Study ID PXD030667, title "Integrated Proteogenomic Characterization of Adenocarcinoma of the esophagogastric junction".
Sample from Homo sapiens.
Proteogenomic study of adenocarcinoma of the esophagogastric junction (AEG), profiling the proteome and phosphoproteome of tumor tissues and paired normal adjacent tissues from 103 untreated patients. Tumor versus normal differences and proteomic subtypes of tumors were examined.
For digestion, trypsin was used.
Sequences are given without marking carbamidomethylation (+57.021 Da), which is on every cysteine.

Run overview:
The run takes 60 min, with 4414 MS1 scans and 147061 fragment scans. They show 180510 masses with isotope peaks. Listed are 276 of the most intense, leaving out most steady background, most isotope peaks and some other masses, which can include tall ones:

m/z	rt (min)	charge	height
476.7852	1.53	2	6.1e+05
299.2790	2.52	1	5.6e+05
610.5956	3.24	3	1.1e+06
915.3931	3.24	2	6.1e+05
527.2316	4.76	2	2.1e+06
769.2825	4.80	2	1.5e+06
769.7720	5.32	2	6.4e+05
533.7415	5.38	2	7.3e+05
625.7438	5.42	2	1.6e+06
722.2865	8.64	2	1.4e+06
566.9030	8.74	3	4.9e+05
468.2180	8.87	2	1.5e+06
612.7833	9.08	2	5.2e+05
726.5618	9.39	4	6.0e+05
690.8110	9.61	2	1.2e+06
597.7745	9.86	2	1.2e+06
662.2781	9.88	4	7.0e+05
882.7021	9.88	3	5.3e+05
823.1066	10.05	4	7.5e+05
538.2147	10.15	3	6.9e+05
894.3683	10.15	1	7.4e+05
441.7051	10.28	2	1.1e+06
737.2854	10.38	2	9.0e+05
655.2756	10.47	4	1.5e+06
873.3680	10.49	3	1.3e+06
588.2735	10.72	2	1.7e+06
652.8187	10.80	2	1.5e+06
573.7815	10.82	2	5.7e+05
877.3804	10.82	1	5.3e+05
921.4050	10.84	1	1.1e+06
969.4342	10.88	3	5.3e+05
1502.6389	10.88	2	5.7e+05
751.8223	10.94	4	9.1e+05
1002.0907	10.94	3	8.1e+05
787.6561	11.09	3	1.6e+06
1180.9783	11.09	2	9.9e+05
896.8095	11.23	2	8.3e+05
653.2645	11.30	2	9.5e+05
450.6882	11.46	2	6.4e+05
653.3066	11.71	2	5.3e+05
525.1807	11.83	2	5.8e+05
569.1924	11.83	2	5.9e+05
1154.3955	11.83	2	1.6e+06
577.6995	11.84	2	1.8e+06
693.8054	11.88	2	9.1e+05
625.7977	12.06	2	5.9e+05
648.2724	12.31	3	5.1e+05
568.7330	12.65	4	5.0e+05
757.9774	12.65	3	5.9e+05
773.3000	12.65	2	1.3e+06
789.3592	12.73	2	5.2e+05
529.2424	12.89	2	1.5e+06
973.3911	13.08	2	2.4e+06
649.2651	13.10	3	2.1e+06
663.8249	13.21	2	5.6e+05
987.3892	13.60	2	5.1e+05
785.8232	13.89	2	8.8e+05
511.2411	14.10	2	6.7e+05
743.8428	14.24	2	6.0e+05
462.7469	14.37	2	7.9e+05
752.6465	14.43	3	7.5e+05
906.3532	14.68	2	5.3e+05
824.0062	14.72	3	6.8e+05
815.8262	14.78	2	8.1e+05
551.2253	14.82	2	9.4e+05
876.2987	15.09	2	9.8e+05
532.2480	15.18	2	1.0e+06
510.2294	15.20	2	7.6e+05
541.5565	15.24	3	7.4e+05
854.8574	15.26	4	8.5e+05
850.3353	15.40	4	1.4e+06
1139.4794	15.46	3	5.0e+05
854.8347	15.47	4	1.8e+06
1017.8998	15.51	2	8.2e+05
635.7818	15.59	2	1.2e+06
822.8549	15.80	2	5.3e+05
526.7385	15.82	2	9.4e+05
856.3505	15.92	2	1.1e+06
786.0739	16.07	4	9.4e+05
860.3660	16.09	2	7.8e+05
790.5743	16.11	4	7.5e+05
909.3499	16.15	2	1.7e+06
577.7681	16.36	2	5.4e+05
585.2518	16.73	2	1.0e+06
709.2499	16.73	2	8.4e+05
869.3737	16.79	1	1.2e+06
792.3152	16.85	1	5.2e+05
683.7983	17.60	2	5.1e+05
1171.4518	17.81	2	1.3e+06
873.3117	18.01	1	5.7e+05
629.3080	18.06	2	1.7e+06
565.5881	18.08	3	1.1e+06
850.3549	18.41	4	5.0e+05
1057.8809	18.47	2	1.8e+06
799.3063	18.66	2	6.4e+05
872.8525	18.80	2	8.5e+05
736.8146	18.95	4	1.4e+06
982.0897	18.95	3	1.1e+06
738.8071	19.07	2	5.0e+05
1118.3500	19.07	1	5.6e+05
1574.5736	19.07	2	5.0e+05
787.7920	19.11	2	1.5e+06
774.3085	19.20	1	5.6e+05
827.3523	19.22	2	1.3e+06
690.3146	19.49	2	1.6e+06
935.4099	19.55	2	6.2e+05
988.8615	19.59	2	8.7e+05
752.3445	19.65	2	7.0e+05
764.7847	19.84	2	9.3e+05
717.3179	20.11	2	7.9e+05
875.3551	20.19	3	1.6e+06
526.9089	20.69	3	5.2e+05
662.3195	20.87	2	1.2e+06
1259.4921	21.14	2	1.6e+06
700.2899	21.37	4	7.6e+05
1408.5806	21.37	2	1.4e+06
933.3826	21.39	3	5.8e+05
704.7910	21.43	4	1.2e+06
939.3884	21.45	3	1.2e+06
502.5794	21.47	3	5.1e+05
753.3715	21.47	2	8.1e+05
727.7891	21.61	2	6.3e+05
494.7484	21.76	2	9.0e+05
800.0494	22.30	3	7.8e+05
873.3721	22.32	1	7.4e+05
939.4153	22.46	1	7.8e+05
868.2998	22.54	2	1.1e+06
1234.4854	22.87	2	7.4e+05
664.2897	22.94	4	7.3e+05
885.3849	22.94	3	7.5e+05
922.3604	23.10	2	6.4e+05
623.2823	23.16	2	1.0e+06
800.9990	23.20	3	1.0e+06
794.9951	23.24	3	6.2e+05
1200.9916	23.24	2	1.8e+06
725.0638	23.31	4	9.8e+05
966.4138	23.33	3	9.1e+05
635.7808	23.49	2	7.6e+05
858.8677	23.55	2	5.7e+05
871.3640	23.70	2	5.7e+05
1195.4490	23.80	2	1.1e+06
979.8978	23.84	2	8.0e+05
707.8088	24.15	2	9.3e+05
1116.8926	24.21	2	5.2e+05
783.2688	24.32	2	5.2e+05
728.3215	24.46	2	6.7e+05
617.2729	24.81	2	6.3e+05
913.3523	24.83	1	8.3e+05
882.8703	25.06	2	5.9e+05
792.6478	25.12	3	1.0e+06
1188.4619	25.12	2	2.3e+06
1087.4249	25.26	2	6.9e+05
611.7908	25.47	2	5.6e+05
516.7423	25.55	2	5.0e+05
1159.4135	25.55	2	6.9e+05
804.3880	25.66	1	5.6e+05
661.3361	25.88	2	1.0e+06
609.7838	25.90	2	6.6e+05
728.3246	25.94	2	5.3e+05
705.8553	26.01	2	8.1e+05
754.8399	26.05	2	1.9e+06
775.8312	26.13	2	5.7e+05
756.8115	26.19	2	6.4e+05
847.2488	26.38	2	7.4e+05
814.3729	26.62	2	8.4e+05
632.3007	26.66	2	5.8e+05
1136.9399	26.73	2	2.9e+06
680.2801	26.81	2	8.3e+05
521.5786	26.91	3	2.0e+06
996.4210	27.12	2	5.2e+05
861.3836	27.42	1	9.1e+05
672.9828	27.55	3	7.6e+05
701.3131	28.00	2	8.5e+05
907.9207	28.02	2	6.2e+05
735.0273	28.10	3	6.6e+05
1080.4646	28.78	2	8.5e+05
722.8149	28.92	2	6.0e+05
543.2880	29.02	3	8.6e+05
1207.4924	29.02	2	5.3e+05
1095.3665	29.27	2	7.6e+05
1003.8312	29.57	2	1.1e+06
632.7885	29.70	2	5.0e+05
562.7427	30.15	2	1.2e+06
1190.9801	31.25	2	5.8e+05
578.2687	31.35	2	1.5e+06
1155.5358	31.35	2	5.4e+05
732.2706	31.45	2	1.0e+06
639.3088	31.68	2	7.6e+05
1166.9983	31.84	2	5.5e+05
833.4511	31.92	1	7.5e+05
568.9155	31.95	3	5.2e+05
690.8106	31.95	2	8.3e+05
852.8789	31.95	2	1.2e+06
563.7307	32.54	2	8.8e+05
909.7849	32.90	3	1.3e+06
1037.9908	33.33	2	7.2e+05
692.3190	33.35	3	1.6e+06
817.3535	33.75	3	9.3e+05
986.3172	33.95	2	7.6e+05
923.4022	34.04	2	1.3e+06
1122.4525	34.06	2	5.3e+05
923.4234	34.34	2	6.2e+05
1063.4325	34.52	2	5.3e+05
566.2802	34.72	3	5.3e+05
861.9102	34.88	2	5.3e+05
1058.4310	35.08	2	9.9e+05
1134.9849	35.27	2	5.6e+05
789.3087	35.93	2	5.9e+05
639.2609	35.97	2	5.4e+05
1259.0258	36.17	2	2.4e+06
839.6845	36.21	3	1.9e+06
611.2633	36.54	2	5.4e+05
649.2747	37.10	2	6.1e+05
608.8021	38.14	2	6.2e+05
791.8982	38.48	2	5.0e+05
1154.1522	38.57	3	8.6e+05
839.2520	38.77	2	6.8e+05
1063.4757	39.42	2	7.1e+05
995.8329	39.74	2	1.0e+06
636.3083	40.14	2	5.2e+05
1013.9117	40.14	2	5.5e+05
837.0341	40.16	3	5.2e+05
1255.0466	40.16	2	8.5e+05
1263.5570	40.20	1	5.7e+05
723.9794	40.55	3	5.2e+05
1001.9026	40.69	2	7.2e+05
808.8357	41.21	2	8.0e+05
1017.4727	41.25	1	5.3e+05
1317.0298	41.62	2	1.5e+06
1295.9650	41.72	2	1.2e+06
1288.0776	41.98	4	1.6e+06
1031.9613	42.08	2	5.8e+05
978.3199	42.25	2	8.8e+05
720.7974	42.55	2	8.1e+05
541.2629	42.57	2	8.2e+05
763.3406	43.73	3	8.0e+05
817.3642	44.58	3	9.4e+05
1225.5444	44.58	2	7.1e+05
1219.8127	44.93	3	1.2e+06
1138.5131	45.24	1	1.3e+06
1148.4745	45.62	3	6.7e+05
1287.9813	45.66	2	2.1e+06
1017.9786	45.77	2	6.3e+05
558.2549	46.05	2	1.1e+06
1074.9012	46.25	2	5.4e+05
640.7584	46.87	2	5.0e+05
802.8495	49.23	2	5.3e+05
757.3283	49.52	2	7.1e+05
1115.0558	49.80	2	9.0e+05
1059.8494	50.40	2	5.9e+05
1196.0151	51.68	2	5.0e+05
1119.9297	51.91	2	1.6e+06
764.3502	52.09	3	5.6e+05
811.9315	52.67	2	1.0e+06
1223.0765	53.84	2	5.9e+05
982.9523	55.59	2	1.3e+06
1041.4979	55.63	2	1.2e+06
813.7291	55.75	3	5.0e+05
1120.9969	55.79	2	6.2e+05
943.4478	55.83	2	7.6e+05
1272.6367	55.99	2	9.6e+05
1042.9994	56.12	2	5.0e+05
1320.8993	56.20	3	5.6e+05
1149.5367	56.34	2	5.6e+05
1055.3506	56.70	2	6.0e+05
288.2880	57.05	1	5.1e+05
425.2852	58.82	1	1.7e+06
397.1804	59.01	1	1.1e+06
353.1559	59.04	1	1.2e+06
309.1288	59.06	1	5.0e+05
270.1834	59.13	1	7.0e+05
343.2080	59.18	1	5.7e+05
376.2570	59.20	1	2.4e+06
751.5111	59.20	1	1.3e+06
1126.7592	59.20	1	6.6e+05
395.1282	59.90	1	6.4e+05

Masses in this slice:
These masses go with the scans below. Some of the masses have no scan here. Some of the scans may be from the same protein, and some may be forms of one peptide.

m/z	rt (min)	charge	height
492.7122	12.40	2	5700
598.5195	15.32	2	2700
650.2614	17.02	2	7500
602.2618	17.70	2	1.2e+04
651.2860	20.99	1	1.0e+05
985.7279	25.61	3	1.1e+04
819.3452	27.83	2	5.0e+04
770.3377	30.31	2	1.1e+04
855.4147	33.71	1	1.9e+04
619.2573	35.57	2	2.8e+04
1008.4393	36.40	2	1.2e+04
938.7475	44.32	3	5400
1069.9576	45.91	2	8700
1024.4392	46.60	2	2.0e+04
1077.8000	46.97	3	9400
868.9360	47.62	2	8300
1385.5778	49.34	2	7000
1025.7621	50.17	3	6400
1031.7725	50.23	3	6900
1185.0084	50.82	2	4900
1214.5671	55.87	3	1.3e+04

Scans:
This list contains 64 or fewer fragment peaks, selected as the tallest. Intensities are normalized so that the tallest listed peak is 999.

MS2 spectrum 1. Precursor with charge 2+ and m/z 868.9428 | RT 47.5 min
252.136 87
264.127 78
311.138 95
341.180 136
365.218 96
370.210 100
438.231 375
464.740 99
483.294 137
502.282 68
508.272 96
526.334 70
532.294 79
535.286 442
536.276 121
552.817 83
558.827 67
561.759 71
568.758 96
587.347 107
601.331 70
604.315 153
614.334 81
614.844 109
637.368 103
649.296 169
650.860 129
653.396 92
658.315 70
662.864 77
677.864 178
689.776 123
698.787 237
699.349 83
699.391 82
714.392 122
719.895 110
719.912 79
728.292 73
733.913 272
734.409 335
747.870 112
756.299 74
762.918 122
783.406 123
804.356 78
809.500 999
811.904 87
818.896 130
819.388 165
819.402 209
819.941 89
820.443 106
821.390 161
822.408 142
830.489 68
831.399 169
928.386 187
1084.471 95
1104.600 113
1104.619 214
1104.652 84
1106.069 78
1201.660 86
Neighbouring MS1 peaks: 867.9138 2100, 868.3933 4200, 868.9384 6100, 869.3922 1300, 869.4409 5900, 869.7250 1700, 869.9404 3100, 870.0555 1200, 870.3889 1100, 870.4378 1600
Sequence: GLLAQGLRPES[Phospho]PPPAGP
Estimated probability: 0.99
Other candidates: -
Peak labels:
- b8, 809.50
- y6, 535.29
- y5, 438.23
- b15-H3PO4++ 13C, 734.41
- b15-H3PO4++, 733.91
- b11-H3PO4, 1104.62
- y9, 928.39
- y7-H3PO4, 604.32
- b5, 483.29
- y4, 341.18
- precursor-H3PO4++ 13C, 820.44
- internal LAQG, 370.21
- y10, 1084.47
- b7, 653.40
- precursor-H3PO4++, 819.94
- b12-H3PO4, 1201.66
- b11-H3PO4++, 552.82
- b12-H3PO4++, 601.33

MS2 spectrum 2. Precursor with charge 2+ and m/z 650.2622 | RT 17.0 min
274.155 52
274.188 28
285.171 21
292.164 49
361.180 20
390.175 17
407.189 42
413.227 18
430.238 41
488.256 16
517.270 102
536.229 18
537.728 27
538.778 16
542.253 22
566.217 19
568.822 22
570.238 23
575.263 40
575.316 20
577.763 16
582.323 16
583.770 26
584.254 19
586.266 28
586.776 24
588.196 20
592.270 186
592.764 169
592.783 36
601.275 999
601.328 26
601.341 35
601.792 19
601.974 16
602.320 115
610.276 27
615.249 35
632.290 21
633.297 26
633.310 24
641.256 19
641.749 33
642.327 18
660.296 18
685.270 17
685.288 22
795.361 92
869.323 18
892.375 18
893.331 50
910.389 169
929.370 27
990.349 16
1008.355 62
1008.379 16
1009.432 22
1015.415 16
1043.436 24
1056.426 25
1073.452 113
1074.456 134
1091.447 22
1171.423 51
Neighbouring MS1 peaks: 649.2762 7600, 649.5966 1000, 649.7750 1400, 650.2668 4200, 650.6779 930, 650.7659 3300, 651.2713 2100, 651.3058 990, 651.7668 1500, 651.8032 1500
Sequence: KYDYDSSS[Phospho]VR
Estimated probability: 0.55
Other candidates: KYDYDSS[Phospho]SVR 0.35; KYDYDS[Phospho]SSVR 0.10
Peak labels for the first candidate:
- precursor-H3PO4++, 601.28
- y8-H3PO4, 910.39
- y9-H3PO4 13C, 1074.46
- y9-H3PO4, 1073.45
- y5-H3PO4, 517.27
- y7-H3PO4, 795.36
- y8, 1008.36
- b2-H2O, 274.16
- y9, 1171.42
- y7, 893.33
- b2, 292.16
- b3, 407.19
- y4-H3PO4, 430.24
- y5, 615.25
- precursor-NH3++, 641.75
- y2, 274.19
- b5, 685.29
- y6-H3PO4, 632.29
- precursor-H2O++, 641.26
- y8-H2O, 990.35

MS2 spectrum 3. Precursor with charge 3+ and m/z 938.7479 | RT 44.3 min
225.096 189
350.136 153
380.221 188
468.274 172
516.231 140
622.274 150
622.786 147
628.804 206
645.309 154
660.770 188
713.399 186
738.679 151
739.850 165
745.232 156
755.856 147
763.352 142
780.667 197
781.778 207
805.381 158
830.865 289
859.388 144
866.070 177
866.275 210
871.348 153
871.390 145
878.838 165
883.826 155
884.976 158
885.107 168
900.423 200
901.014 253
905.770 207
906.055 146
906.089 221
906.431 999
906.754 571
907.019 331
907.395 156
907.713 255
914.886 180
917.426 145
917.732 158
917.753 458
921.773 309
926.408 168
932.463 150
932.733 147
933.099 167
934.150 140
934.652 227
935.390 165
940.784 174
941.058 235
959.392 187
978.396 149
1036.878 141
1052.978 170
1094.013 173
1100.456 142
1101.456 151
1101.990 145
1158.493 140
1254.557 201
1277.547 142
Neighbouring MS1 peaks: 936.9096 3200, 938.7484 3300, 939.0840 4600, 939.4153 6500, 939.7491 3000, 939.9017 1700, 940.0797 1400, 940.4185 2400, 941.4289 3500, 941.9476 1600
Sequence: LM[Oxidation]ELLNEKS[Phospho]PSSQETHDSPFCLR
Estimated probability: 0.30
Other candidates: LM[Oxidation]ELLNEKSPSSQETHDS[Phospho]PFCLR 0.15; AS[Phospho]SSYRETPSSSPASPQETRQHESK 0.10
Peak labels for the first candidate:
- precursor-CH4SO+++ 13C, 917.75
- y14++, 830.87
- precursor-H3PO4+++, 906.09
- b19-H2O++, 1101.46
- y10-H2O++, 622.27
- precursor-H2O+++, 932.73
- precursor-CH4SO+++, 917.43
- y21++, 1277.55
- y8++, 516.23

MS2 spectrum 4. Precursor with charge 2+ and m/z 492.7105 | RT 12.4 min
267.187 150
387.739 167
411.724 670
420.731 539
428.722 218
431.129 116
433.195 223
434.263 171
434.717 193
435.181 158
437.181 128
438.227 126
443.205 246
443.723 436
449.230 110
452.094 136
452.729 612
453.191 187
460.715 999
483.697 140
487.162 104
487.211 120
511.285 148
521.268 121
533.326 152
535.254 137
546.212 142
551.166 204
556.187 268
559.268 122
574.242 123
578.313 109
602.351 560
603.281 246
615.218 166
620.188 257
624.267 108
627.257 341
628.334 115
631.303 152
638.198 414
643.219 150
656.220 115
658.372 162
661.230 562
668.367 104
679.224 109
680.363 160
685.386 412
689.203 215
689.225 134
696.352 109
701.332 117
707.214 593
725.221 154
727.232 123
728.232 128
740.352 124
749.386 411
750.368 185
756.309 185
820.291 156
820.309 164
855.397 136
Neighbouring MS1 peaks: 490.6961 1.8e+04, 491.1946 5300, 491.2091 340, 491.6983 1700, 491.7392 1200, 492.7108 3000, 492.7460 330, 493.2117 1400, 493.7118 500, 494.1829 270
Sequence: HM[Oxidation]S[Phospho]VSSIK
Estimated probability: 0.99
Other candidates: -
Peak labels:
- precursor-CH4SO++, 460.72
- b6-H2O, 707.21
- b6-CH4SO, 661.23
- y6-H3PO4, 602.35
- precursor-H3PO4++, 443.72
- b5, 638.20
- y7-H3PO4, 749.39
- b6-H3PO4, 627.26
- b5-H2O, 620.19
- b4, 551.17
- b4-H3PO4, 453.19
- y4, 434.26
- b7-H2O, 820.31
- b6, 725.22
- y5, 533.33
- b3, 452.09
- b7-H3PO4, 740.35

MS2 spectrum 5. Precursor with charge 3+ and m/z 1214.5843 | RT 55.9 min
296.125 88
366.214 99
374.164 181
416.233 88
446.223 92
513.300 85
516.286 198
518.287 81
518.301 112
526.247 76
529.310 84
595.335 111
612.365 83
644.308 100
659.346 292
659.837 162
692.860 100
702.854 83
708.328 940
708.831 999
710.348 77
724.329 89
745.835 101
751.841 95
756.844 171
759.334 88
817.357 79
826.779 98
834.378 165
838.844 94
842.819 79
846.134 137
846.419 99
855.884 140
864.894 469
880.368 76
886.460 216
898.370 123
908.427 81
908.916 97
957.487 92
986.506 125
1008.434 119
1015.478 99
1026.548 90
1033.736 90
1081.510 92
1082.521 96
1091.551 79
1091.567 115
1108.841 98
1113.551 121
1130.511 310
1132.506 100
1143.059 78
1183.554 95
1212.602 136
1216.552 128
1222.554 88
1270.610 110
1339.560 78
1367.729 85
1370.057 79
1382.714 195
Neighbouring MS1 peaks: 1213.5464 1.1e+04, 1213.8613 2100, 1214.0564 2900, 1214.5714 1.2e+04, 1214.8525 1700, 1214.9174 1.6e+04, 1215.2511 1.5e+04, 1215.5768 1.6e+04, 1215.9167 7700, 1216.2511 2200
Sequence: QVVSVVQDEEVGLPFEASPESPPPAS[Phospho]PDGVTEIR
Estimated probability: 0.85
Other candidates: -
Peak labels:
- y13++ 13C, 708.83
- y13++, 708.33
- y16++, 864.89
- y21++, 1130.51
- y13-H3PO4++, 659.35
- y8, 886.46
- b13, 1382.71
- y16-H2O++, 855.88
- b11, 1212.60
- b10, 1113.55
- y19++, 1008.43
- b6-NH3, 595.34
- y14++, 751.84
- y21-H3PO4++, 1081.51
- b5, 513.30
- b6, 612.37
- y14-H3PO4++, 702.85
- y17++, 908.43
- y4, 518.29

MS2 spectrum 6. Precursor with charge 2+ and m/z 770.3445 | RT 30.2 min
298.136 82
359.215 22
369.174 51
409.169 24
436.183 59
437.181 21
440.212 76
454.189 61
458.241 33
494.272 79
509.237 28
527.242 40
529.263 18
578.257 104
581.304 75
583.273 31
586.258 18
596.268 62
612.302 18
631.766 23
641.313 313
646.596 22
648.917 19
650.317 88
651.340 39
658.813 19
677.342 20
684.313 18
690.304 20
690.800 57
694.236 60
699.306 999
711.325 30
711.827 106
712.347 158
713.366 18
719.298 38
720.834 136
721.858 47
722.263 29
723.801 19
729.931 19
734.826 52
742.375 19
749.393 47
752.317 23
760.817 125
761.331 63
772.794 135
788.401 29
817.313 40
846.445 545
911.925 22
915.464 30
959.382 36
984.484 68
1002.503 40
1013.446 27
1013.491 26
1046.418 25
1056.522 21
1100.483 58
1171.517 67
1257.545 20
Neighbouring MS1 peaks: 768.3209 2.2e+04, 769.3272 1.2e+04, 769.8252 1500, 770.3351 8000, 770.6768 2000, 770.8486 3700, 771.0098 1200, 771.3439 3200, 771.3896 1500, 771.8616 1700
Sequence: AAPEASS[Phospho]PPASPLQH
Estimated probability: 0.99
Other candidates: -
Peak labels:
- y13++, 699.31
- y8, 846.45
- y13-H3PO4++, 650.32
- y4, 494.27
- b5, 440.21
- y5, 581.30
- y11, 1171.52
- precursor-H2O++, 761.33
- b7-H3PO4, 596.27
- b7, 694.24
- y10, 1100.48
- y13-NH3++, 690.80
- y14++, 734.83
- b4, 369.17
- y7, 749.39
- b6, 527.24
- y10-H3PO4, 1002.50
- b10, 959.38
- y9-H3PO4++, 458.24
- y9-H3PO4, 915.46
- b6-H2O, 509.24
- y9, 1013.45
- b11, 1046.42
- y13-H2O++, 690.30
- y11++, 586.26

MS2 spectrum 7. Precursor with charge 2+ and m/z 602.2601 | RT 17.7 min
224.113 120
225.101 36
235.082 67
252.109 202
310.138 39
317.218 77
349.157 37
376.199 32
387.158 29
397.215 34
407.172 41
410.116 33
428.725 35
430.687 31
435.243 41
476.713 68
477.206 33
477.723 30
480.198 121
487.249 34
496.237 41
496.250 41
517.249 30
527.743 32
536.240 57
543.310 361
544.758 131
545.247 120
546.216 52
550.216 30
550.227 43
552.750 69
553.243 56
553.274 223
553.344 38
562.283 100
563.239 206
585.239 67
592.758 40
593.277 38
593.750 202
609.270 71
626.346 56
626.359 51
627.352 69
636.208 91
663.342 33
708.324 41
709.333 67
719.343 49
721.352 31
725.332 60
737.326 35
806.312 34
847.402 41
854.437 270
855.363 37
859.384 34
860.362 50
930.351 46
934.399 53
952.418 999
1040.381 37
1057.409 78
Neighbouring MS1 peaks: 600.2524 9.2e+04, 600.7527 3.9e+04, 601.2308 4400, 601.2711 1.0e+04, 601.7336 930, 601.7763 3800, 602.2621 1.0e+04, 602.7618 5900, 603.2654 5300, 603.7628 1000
Sequence: NHPMT[Phospho]PEAVK
Estimated probability: 0.99
Other candidates: -
Peak labels:
- y8, 952.42
- y5, 543.31
- y8-H3PO4, 854.44
- precursor-H3PO4++, 553.27
- b5-H3PO4, 563.24
- precursor-NH3++, 593.75
- b2, 252.11
- b4, 480.20
- y9++, 545.25
- a2, 224.11
- internal PMT[Phospho]PE, 636.21
- b9, 1057.41
- y3, 317.22
- y8++, 476.71
- b2-NH3, 235.08
- y9-H2O++, 536.24
- y6-H3PO4, 626.35
- y8-H2O, 934.40
- b8-H3PO4, 860.36
- y9-H3PO4++, 496.25
- b3, 349.16
- b9-NH3, 1040.38
- y7, 855.36
- internal PMT[Phospho], 410.12
- b8-H3PO4++, 430.69

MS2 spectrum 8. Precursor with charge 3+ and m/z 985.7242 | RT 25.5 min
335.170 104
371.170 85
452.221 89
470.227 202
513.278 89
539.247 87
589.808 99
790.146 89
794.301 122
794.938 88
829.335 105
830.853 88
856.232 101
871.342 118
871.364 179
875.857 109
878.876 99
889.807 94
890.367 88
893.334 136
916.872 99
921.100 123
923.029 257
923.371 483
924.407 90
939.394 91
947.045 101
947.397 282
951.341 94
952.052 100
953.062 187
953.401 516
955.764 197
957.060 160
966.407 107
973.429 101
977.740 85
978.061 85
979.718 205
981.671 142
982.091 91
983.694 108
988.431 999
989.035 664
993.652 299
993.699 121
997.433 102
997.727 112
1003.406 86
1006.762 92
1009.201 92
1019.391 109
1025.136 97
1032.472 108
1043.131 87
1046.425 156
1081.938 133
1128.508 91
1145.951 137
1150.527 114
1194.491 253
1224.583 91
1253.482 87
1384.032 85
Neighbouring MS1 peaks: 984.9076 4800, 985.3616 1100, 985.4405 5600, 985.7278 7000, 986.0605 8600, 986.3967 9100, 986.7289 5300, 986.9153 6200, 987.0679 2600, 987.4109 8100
Sequence: no peptide assigned

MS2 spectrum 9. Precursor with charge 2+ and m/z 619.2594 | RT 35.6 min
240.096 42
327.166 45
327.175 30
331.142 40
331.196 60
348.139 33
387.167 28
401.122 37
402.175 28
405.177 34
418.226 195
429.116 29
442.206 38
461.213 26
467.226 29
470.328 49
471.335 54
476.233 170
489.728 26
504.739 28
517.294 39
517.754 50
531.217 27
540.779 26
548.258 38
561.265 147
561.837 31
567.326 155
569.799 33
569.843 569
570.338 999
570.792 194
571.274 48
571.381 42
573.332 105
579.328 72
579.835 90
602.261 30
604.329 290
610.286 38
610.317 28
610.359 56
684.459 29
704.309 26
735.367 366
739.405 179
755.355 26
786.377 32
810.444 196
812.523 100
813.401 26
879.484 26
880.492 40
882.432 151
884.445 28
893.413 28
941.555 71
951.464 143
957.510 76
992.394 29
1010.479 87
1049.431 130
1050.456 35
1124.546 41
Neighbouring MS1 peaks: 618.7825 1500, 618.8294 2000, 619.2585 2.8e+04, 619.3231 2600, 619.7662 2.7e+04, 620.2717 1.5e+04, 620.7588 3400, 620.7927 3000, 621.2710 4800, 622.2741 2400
Sequence: STS[Phospho]FMSVSPSK
Estimated probability: 0.98
Other candidates: -
Peak labels:
- y7, 735.37
- y6, 604.33
- y4, 418.23
- y9-H3PO4++, 476.23
- y8, 882.43
- y9, 1049.43
- y3, 331.20
- y5, 517.29
- b4-H3PO4, 405.18

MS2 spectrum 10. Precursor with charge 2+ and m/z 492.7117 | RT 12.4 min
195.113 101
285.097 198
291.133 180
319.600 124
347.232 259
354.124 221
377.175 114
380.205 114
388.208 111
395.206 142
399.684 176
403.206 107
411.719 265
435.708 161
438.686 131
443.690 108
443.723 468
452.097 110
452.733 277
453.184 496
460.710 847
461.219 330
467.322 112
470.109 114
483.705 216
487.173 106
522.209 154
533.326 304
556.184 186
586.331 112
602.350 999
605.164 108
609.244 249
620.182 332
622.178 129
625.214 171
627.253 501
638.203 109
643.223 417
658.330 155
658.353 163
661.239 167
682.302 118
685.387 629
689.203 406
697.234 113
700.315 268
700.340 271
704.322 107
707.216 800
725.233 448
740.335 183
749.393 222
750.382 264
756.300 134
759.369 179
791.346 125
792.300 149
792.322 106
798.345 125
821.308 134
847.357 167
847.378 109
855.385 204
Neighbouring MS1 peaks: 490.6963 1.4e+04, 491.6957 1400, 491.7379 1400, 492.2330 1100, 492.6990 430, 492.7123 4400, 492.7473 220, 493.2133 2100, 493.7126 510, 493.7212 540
Same precursor as scan 4 and at about the same time. Shared peaks include that scan's b3, b5, b6 and y5.
Sequence: HM[Oxidation]S[Phospho]VSSIK
Estimated probability: 0.98
Other candidates: -
Peak labels:
- y6-H3PO4, 602.35
- precursor-CH4SO++, 460.71
- b6-H2O, 707.22
- b6-H3PO4, 627.25
- b4-H3PO4, 453.18
- precursor-H3PO4++, 443.72
- b6, 725.23
- b5-H2O, 620.18
- y5, 533.33
- y6, 700.34
- y3, 347.23
- y7-H3PO4, 749.39
- b3-H3PO4, 354.12
- precursor-H2O++, 483.71
- b2, 285.10
- b7-H3PO4, 740.34
- y7, 847.36
- b5++, 319.60
- y6-H2O, 682.30
- a6, 697.23
- b3, 452.10
- b5, 638.20

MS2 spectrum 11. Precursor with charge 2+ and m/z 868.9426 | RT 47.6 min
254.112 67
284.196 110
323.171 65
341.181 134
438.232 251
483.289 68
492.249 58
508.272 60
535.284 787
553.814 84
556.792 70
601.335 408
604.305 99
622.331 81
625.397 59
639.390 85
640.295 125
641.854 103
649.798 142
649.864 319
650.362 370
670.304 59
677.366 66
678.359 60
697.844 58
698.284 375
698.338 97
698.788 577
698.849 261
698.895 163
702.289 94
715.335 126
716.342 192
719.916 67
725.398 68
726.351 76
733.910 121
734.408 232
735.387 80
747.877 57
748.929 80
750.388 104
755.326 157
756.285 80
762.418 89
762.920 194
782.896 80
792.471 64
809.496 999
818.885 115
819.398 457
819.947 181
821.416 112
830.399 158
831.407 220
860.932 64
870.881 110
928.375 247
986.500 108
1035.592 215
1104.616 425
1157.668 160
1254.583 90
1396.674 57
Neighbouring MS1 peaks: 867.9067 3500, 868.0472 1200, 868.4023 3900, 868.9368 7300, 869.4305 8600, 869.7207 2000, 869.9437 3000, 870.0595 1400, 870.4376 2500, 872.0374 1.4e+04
Same precursor as scan 1 and at about the same time. The peaks in common include that scan's b5, b8, y4, y5, y6 and y9.
Sequence: GLLAQGLRPES[Phospho]PPPAGP
Estimated probability: 0.99
Other candidates: -
Peak labels:
- b8, 809.50
- y6, 535.28
- b11-H3PO4, 1104.62
- b12-H3PO4++, 601.34
- b13-H3PO4++ 13C, 650.36
- b13-H3PO4++, 649.86
- b13++, 698.85
- y5, 438.23
- y9, 928.38
- b10, 1035.59
- precursor-H3PO4++, 819.95
- y9-H3PO4, 830.40
- y4, 341.18
- b15-H3PO4++, 733.91
- b3, 284.20
- y10-H3PO4, 986.50
- y7-H3PO4, 604.31
- y7, 702.29
- y12, 1254.58
- b16-H3PO4++, 762.42
- b15++, 782.90
- b5, 483.29
- y4-H2O, 323.17
- b8-NH3, 792.47
- y14-H3PO4++, 678.36

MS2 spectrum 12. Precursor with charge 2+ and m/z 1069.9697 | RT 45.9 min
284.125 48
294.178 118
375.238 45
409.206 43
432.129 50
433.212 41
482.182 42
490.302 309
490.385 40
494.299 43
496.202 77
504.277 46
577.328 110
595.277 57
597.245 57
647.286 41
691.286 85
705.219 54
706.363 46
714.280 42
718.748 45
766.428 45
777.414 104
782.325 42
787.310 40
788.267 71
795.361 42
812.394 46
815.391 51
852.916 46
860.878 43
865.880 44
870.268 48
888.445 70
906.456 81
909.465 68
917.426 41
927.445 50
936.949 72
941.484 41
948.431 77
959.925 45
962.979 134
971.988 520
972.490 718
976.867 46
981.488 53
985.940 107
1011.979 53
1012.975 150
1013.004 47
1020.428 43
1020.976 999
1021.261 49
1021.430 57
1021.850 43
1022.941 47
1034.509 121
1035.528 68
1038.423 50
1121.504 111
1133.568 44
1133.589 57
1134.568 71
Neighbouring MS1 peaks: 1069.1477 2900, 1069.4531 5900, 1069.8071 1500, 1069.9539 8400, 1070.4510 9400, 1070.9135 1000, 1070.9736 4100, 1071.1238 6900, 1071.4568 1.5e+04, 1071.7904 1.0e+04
Sequence: VS[Phospho]DESLS[Phospho]KVQEAESPVFK
Estimated probability: 0.45
Other candidates: VS[Phospho]DES[Phospho]LSKVQEAESPVFK 0.30; VSDES[Phospho]LS[Phospho]KVQEAESPVFK 0.25
Peak labels for the first candidate:
- precursor-H3PO4++, 1020.98
- y4, 490.30
- y9, 1034.51
- y2, 294.18
- y5, 577.33
- y7, 777.41
- y8, 906.46
- y16++, 936.95
- y8-H2O, 888.45
- y10, 1133.59
- b3-H3PO4, 284.13
- y6, 706.36
- y3-H2O, 375.24
- y17++, 1020.43

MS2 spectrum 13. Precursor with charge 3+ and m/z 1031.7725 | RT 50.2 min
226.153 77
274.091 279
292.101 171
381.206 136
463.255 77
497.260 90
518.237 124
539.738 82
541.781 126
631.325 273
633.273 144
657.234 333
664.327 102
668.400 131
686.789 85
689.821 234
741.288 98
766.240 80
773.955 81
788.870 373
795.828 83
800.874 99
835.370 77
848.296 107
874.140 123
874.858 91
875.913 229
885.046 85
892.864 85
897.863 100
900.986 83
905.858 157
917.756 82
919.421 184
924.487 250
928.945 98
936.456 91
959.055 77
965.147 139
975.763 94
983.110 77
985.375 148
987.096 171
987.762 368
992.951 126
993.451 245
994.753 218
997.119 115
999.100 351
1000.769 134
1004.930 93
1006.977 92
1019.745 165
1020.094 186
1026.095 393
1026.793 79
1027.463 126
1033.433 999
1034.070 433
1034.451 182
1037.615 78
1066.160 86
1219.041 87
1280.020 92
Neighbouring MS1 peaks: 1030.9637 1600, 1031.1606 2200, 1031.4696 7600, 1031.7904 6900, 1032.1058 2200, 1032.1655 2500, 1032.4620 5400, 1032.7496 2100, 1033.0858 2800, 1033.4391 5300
Sequence: SSM[Oxidation]SSCGSSGYFSSSPTLSSS[Phospho]PPVLCNPK isolated at M+2
Estimated probability: 0.35
Other candidates: SSM[Oxidation]SSCGSSGYFSSSPTLS[Phospho]SSPPVLCNPK isolated at M+2 0.05; SSM[Oxidation]SSCGSSGYFSSSPTLSS[Phospho]SPPVLCNPK isolated at M+2 0.05
Peak labels for the first candidate:
- y14++, 788.87
- y5, 631.33
- y8, 924.49
- y18++ 13C, 993.45
- y12++, 689.82
- y16++, 875.91
- y17++, 919.42
- y11++, 633.27
- y18++, 992.95
- y4, 518.24
- y9-H3PO4++, 497.26
- y2-H2O, 226.15

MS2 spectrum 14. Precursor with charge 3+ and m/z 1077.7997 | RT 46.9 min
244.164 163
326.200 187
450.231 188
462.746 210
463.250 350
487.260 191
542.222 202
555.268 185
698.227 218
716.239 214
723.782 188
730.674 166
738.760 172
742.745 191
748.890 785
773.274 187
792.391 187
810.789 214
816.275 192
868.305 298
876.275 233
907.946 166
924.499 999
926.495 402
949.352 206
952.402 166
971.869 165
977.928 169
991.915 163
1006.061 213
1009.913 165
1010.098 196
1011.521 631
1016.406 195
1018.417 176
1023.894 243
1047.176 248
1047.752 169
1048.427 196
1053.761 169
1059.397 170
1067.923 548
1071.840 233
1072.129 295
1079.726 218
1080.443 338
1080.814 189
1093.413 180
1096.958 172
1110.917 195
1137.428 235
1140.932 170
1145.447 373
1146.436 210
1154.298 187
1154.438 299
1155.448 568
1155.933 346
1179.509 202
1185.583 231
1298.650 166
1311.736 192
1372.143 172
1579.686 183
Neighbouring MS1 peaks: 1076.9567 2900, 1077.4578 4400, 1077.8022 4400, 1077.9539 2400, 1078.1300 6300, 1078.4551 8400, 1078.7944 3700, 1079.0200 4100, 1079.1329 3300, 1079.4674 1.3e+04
Sequence: RSS[Phospho]MSSCGSSGYFSSSPTLSSSPPVLCNPK
Estimated probability: 0.30
Other candidates: RS[Phospho]SMSSCGSSGYFSSSPTLSSSPPVLCNPK 0.30; RSSMS[Phospho]SCGSSGYFSSSPTLSSSPPVLCNPK 0.10; RSSMSSCGSSGY[Phospho]FSSSPTLSSSPPVLCNPK 0.10
Peak labels for the first candidate:
- y8, 924.50
- y14++, 748.89
- y9, 1011.52
- b22-H2O++, 1145.45
- b22++, 1154.44
- b16++, 868.31
- precursor-NH3+++, 1072.13
- b19++, 1023.89
- b7, 876.28
- y11, 1185.58
- b6-H2O, 698.23
- b6, 716.24
- y8++, 462.75
- b21++, 1110.92
- b15-NH3++, 816.28
- y15++, 792.39
- b20-H3PO4++, 1018.42
- y12, 1298.65
- y2, 244.16

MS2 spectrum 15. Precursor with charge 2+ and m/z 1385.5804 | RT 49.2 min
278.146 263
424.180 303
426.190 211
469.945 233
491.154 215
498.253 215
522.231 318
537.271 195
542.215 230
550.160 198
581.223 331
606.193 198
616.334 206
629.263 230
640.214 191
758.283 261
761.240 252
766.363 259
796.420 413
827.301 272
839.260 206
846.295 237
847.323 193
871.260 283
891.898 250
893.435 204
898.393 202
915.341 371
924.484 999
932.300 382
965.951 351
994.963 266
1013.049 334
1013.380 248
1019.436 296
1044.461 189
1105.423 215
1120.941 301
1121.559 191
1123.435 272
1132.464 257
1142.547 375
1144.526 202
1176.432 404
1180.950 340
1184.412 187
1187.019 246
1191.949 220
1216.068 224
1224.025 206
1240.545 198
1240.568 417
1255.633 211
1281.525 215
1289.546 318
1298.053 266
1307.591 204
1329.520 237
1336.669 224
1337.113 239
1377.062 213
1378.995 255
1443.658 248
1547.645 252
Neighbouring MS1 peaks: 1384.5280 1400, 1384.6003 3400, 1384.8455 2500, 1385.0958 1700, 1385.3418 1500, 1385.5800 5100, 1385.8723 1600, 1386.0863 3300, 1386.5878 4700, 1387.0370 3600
Sequence: QSSGASSSSFSSSRASSSRS[Phospho]GGGGHGSSR isolated at M+1
Estimated probability: 0.60
Other candidates: -
Peak labels:
- b21-H2O++, 1019.44
- b24-NH3++, 1105.42

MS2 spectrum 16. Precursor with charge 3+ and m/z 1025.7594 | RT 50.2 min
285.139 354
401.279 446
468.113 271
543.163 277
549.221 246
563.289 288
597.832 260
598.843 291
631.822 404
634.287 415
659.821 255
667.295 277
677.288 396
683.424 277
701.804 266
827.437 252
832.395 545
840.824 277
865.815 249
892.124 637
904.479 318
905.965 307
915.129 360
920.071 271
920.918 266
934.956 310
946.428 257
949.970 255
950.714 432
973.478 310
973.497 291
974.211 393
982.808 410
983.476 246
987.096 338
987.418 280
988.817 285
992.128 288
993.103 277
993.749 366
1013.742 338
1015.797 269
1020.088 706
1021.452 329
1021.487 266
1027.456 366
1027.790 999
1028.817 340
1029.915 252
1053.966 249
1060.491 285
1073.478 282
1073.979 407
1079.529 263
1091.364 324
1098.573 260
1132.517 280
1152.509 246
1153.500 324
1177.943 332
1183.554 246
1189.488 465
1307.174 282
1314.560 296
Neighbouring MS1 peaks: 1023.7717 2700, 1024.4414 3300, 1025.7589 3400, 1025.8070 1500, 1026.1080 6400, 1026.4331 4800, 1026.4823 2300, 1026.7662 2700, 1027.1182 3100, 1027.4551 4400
Sequence: SSMSSCGSSGYFSSSPTLS[Phospho]SSPPVLCNPK
Estimated probability: 0.25
Other candidates: SSMSSCGSSGYFSSS[Phospho]PTLSSSPPVLCNPK 0.10; SSMSSCGSSGYFSSSPT[Phospho]LSSSPPVLCNPK 0.05; SSMSSCGSSGYFSSSPTLSSS[Phospho]PPVLCNPK 0.05
Peak labels for the first candidate:
- precursor-NH3+++, 1020.09
- y15++, 832.40
- b11, 1091.36
- precursor-H3PO4+++, 993.10
- y10, 1098.57
- y7, 827.44

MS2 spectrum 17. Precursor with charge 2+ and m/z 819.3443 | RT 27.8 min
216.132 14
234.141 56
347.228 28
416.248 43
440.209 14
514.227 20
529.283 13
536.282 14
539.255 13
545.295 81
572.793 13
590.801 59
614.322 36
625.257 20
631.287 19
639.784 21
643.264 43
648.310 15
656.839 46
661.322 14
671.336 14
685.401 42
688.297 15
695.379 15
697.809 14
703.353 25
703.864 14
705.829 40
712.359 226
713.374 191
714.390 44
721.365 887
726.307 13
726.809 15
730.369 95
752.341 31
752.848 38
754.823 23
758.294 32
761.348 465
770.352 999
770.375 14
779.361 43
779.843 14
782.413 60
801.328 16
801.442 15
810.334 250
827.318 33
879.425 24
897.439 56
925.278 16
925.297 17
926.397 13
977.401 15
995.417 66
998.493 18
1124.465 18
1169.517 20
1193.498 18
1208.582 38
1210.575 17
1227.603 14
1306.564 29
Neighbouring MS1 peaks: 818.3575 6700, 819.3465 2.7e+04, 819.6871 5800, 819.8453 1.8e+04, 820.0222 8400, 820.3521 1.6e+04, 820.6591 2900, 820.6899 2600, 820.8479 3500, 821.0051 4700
Sequence: EGALSRVS[Phospho]DES[Phospho]LSK
Estimated probability: 0.95
Other candidates: -
Peak labels:
- precursor-H3PO4++, 770.35
- precursor-H2O++, 810.33
- y5-H3PO4, 545.30
- b9, 995.42
- b8-H3PO4, 782.41
- y2, 234.14
- b9-H3PO4, 897.44
- y4-H3PO4, 416.25
- y5, 643.26
- y13-H3PO4++, 705.83
- b6, 614.32
- y7-H3PO4, 827.32
- y6, 758.29
- b12-H3PO4, 1306.56
- y3, 347.23
- y13++, 754.82
- y5-H2O, 625.26
- y4, 514.23
- y10-H3PO4, 1169.52
- b11-H3PO4, 1193.50
- b10, 1124.47
- y7, 925.30
- y12++ 13C, 726.81
- b9-H2O, 977.40
- b7-H2O, 695.38
- y2-H2O, 216.13
- b5-H2O, 440.21
- y8-H3PO4, 926.40
- y12++, 726.31

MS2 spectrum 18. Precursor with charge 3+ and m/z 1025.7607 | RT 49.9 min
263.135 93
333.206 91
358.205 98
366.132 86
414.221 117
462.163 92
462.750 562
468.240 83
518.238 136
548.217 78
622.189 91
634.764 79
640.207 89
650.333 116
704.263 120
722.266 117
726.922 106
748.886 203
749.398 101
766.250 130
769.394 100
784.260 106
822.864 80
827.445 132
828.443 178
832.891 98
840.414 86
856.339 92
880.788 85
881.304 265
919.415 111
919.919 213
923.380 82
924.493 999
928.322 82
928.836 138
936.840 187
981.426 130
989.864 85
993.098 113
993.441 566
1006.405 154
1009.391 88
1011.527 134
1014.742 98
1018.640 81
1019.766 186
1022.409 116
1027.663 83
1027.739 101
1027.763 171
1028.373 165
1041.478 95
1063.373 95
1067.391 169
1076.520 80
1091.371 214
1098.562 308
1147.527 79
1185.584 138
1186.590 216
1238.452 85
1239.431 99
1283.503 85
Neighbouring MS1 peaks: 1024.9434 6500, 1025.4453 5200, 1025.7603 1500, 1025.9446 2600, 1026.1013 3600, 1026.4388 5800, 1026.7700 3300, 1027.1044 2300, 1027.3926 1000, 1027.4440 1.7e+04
Sequence: SSMSSCGSSGYFSSS[Phospho]PTLSSSPPVLCNPK
Estimated probability: 0.55
Other candidates: SSMSSCGSSGYFSS[Phospho]SPTLSSSPPVLCNPK 0.20; SSMSSCGSSGYFS[Phospho]SSPTLSSSPPVLCNPK 0.10
Peak labels for the first candidate:
- y8, 924.49
- y8++, 462.75
- y10, 1098.56
- b11, 1091.37
- y17++ 13C, 919.92
- y14++, 748.89
- precursor-H2O+++, 1019.77
- y11, 1185.58
- y4, 518.24
- y9, 1011.53
- y7, 827.45
- b8-H2O, 766.25
- y7++, 414.22
- precursor-H3PO4+++, 993.10
- y17++, 919.42
- b8, 784.26
- y3, 358.21
- a11, 1063.37
- b5-H2O, 462.16
- b6-H2O, 622.19
- b6, 640.21
- b12, 1238.45
- b10, 928.32

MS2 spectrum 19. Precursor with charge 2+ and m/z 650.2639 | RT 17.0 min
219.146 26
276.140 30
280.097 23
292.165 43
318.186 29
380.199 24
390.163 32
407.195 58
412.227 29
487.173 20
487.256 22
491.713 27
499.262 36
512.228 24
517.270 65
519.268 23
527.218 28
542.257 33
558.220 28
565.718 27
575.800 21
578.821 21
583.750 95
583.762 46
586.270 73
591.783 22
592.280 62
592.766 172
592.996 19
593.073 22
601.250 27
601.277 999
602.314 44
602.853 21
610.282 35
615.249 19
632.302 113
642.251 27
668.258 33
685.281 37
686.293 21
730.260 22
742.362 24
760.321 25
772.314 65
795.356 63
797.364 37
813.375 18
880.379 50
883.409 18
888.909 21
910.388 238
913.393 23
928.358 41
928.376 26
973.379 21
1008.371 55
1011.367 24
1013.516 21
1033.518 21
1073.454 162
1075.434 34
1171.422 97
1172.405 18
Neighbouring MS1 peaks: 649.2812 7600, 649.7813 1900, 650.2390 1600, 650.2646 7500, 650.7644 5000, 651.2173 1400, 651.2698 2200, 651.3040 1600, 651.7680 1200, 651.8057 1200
Sequence: KYDYDSSS[Phospho]VR
Estimated probability: 0.60
Other candidates: KYDYDSS[Phospho]SVR 0.35
Peak labels for the first candidate:
- precursor-H3PO4++, 601.28
- y8-H3PO4, 910.39
- y9-H3PO4, 1073.45
- y6-H3PO4, 632.30
- y9, 1171.42
- b6, 772.31
- y5-H3PO4, 517.27
- y7-H3PO4, 795.36
- b3, 407.20
- y8, 1008.37
- b2, 292.17
- b5, 685.28
- b5-NH3, 668.26
- b3-NH3, 390.16
- b8-H3PO4, 928.38
- y5, 615.25

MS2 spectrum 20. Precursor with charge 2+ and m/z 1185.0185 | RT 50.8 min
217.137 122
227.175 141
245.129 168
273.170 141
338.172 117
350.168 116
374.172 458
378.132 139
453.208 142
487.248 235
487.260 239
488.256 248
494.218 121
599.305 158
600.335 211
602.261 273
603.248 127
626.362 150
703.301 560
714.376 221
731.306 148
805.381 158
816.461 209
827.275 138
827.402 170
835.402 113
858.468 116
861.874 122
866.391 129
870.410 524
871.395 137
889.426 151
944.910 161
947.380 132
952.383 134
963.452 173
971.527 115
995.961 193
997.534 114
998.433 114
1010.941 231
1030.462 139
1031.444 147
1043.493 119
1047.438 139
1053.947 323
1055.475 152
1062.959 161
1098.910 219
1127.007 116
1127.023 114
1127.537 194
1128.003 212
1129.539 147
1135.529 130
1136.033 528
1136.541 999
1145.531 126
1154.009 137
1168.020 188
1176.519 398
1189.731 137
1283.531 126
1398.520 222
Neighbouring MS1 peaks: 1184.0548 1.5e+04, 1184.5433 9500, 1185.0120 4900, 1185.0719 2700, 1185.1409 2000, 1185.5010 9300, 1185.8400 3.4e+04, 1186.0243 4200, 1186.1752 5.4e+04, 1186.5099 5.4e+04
Sequence: LMELLNEKS[Phospho]PSSQETHDSPF
Estimated probability: 0.90
Other candidates: LMELLNEKSPS[Phospho]SQETHDSPF 0.05
Peak labels for the first candidate:
- precursor-H3PO4++ 13C, 1136.54
- y6, 703.30
- precursor-H3PO4++, 1136.03
- b3, 374.17
- precursor-NH3++, 1176.52
- b18++, 1053.95
- y5, 602.26
- b4, 487.26
- y12, 1398.52
- b6, 714.38
- b5, 600.34
- b2, 245.13
- y18++, 1062.96
- y9, 1047.44
- a2, 217.14
- y3, 350.17
- b8, 971.53
- y17++, 998.43
- b15-H3PO4++, 835.40

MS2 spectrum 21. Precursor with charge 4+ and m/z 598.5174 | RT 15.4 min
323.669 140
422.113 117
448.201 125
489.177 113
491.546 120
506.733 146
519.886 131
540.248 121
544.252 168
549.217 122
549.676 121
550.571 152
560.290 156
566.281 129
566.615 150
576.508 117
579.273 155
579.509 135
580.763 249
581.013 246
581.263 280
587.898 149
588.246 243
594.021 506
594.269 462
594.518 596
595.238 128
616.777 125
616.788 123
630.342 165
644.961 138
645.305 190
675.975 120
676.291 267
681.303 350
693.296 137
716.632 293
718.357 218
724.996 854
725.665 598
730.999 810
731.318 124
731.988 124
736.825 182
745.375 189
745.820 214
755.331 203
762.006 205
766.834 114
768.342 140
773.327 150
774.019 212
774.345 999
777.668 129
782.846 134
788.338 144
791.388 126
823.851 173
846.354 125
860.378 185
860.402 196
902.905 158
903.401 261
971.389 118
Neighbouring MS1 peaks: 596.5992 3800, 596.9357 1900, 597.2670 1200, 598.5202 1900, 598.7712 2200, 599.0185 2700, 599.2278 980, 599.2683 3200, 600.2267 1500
Sequence: no confident match

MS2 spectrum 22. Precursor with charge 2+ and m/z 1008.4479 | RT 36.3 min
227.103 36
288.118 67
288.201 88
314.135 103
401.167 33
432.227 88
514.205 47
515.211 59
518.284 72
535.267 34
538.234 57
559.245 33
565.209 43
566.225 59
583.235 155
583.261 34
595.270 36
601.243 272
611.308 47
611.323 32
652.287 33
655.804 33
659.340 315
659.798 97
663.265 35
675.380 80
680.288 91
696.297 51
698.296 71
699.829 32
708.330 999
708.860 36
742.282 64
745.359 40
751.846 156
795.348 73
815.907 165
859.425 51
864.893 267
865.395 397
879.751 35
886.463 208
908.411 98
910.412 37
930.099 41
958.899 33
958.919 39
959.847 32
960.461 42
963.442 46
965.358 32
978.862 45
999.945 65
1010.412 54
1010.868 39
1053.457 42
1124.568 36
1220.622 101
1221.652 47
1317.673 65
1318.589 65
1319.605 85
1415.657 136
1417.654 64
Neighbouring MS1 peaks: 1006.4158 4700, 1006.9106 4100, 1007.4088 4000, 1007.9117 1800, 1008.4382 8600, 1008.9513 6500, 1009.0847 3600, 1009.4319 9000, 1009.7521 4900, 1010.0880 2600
Against scan 5, the neutral mass is about 1625.85 Da lighter. Recurring here: scan 5's y4, y8, y13++, y14++, y16++ and y17++.
Sequence: EASPESPPPAS[Phospho]PDGVTEIR
Estimated probability: 0.99
Other candidates: -
Peak labels:
- y13++, 708.33
- y16++ 13C, 865.40
- y13-H3PO4++, 659.34
- b6, 601.24
- y16++, 864.89
- y8, 886.46
- y16-H3PO4++, 815.91
- y14++, 751.85
- b6-H2O, 583.24
- y13, 1415.66
- internal SPE, 314.14
- y12-H3PO4, 1220.62
- y17++, 908.41
- y12++, 659.80
- b7-H2O, 680.29
- y2, 288.20
- b8, 795.35
- y4, 518.28
- b7, 698.30
- b3, 288.12
- y12, 1318.59
- y13-H3PO4, 1317.67
- precursor-NH3++, 999.95
- y17-H3PO4++, 859.43
- b5, 514.21
- b10, 963.44
- y9, 1053.46
- internal PE, 227.10
- internal SPES, 401.17

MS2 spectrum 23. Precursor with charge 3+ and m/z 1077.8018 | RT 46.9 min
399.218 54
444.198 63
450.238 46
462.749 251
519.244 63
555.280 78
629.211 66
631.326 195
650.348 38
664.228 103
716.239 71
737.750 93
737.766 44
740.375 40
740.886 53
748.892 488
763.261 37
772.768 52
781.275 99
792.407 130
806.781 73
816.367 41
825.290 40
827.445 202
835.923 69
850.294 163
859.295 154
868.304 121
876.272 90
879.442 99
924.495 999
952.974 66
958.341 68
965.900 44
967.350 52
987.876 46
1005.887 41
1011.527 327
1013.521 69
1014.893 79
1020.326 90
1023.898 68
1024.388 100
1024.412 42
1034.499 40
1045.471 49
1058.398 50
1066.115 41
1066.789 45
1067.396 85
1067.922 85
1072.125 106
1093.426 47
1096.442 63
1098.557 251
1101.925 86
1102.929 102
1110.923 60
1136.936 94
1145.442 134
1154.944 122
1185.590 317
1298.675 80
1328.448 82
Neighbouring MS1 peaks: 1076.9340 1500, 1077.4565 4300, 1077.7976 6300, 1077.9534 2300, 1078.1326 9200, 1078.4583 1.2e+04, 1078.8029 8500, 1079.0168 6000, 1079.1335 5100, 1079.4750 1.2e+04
Sequence: RSS[Phospho]MSSCGSSGYFSSSPTLSSSPPVLCNPK
Estimated probability: 0.40
Other candidates: RS[Phospho]SMSSCGSSGYFSSSPTLSSSPPVLCNPK 0.40; RSSMS[Phospho]SCGSSGYFSSSPTLSSSPPVLCNPK 0.15
Peak labels for the first candidate:
- y8, 924.50
- y14++, 748.89
- y9, 1011.53
- y11, 1185.59
- y10, 1098.56
- y8++, 462.75
- y7, 827.45
- y5, 631.33
- b16-H2O++, 859.30
- b22-H2O++, 1145.44
- y15++, 792.41
- b16++, 868.30
- precursor-NH3+++, 1072.13
- b12++, 664.23
- b14++, 781.28
- y17++, 879.44
- b7, 876.27
- b9, 1020.33
- b21-H2O++, 1101.93
- y12, 1298.68
- b19-H2O++, 1014.89
- b6, 716.24
- y16++, 835.92
- b18-H2O++, 958.34
- b19++, 1023.90
- b5, 629.21
- y18++, 952.97
- b4-H3PO4, 444.20
- b21++, 1110.92
- b14-NH3++, 772.77
- b18++, 967.35
- b20-H2O++, 1058.40
- b13++, 737.77
- y14-NH3++, 740.38
- y19++, 1034.50

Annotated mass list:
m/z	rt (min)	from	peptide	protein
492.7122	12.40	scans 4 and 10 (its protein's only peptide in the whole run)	HM[Oxidation]S[Phospho]VSSIK	RPA2 (rests on one peptide)
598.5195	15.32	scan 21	unknown	-
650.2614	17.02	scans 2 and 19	KYDYDSSS[Phospho]VR (site uncertain)	NIBAN2
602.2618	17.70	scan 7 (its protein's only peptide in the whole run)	NHPMT[Phospho]PEAVK	HSD17B4 (rests on one peptide)
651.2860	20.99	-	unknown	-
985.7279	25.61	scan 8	unknown	-
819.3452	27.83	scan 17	EGALSRVS[Phospho]DES[Phospho]LSK	SLC20A2
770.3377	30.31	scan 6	AAPEASS[Phospho]PPASPLQH	NIBAN2
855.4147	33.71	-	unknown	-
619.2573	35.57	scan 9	STS[Phospho]FMSVSPSK	DEPTOR
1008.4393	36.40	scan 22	EASPESPPPAS[Phospho]PDGVTEIR	NIBAN2
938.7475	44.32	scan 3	LM[Oxidation]ELLNEKS[Phospho]PSSQETHDSPFCLR (only a guess)	DEPTOR, if the peptide is right
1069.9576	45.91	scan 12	VS[Phospho]DESLS[Phospho]KVQEAESPVFK (site uncertain)	SLC20A2
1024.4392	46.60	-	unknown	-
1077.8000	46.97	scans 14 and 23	RSS[Phospho]MSSCGSSGYFSSSPTLSSSPPVLCNPK (site uncertain)	DEPTOR
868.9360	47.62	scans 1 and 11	GLLAQGLRPES[Phospho]PPPAGP	NIBAN2
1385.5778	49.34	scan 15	QSSGASSSSFSSSRASSSRS[Phospho]GGGGHGSSR isolated at M+1 (uncertain)	-
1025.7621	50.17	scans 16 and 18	SSMSSCGSSGYFSSS[Phospho]PTLSSSPPVLCNPK (site uncertain)	DEPTOR
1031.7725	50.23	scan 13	SSM[Oxidation]SSCGSSGYFSSSPTLSSS[Phospho]PPVLCNPK isolated at M+2 (only a guess)	DEPTOR, if the peptide is right
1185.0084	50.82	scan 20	LMELLNEKS[Phospho]PSSQETHDSPF (site uncertain)	DEPTOR
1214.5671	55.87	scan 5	QVVSVVQDEEVGLPFEASPESPPPAS[Phospho]PDGVTEIR	NIBAN2

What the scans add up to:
- Scans 1, 2, 5, 6, 11, 19 and 22: 5 peptides of Protein Niban 2 (NIBAN2, Q96TA1). These scans cover residues 479-488, 621-671 and 686-700 of its 746 residues.
- Scans 9, 18, 20 and 23: 4 peptides of DEP domain-containing mTOR-interacting protein (DEPTOR, Q8TB45). These scans cover residues 227-246, 258-268 and 278-307 of its 409 residues. Scans 3, 13, 14 and 16 may belong here too.
- Scans 12 and 17: 2 peptides of Sodium-dependent phosphate transporter 2 (SLC20A2, Q08357). These scans cover residues 249-272 of its 652 residues.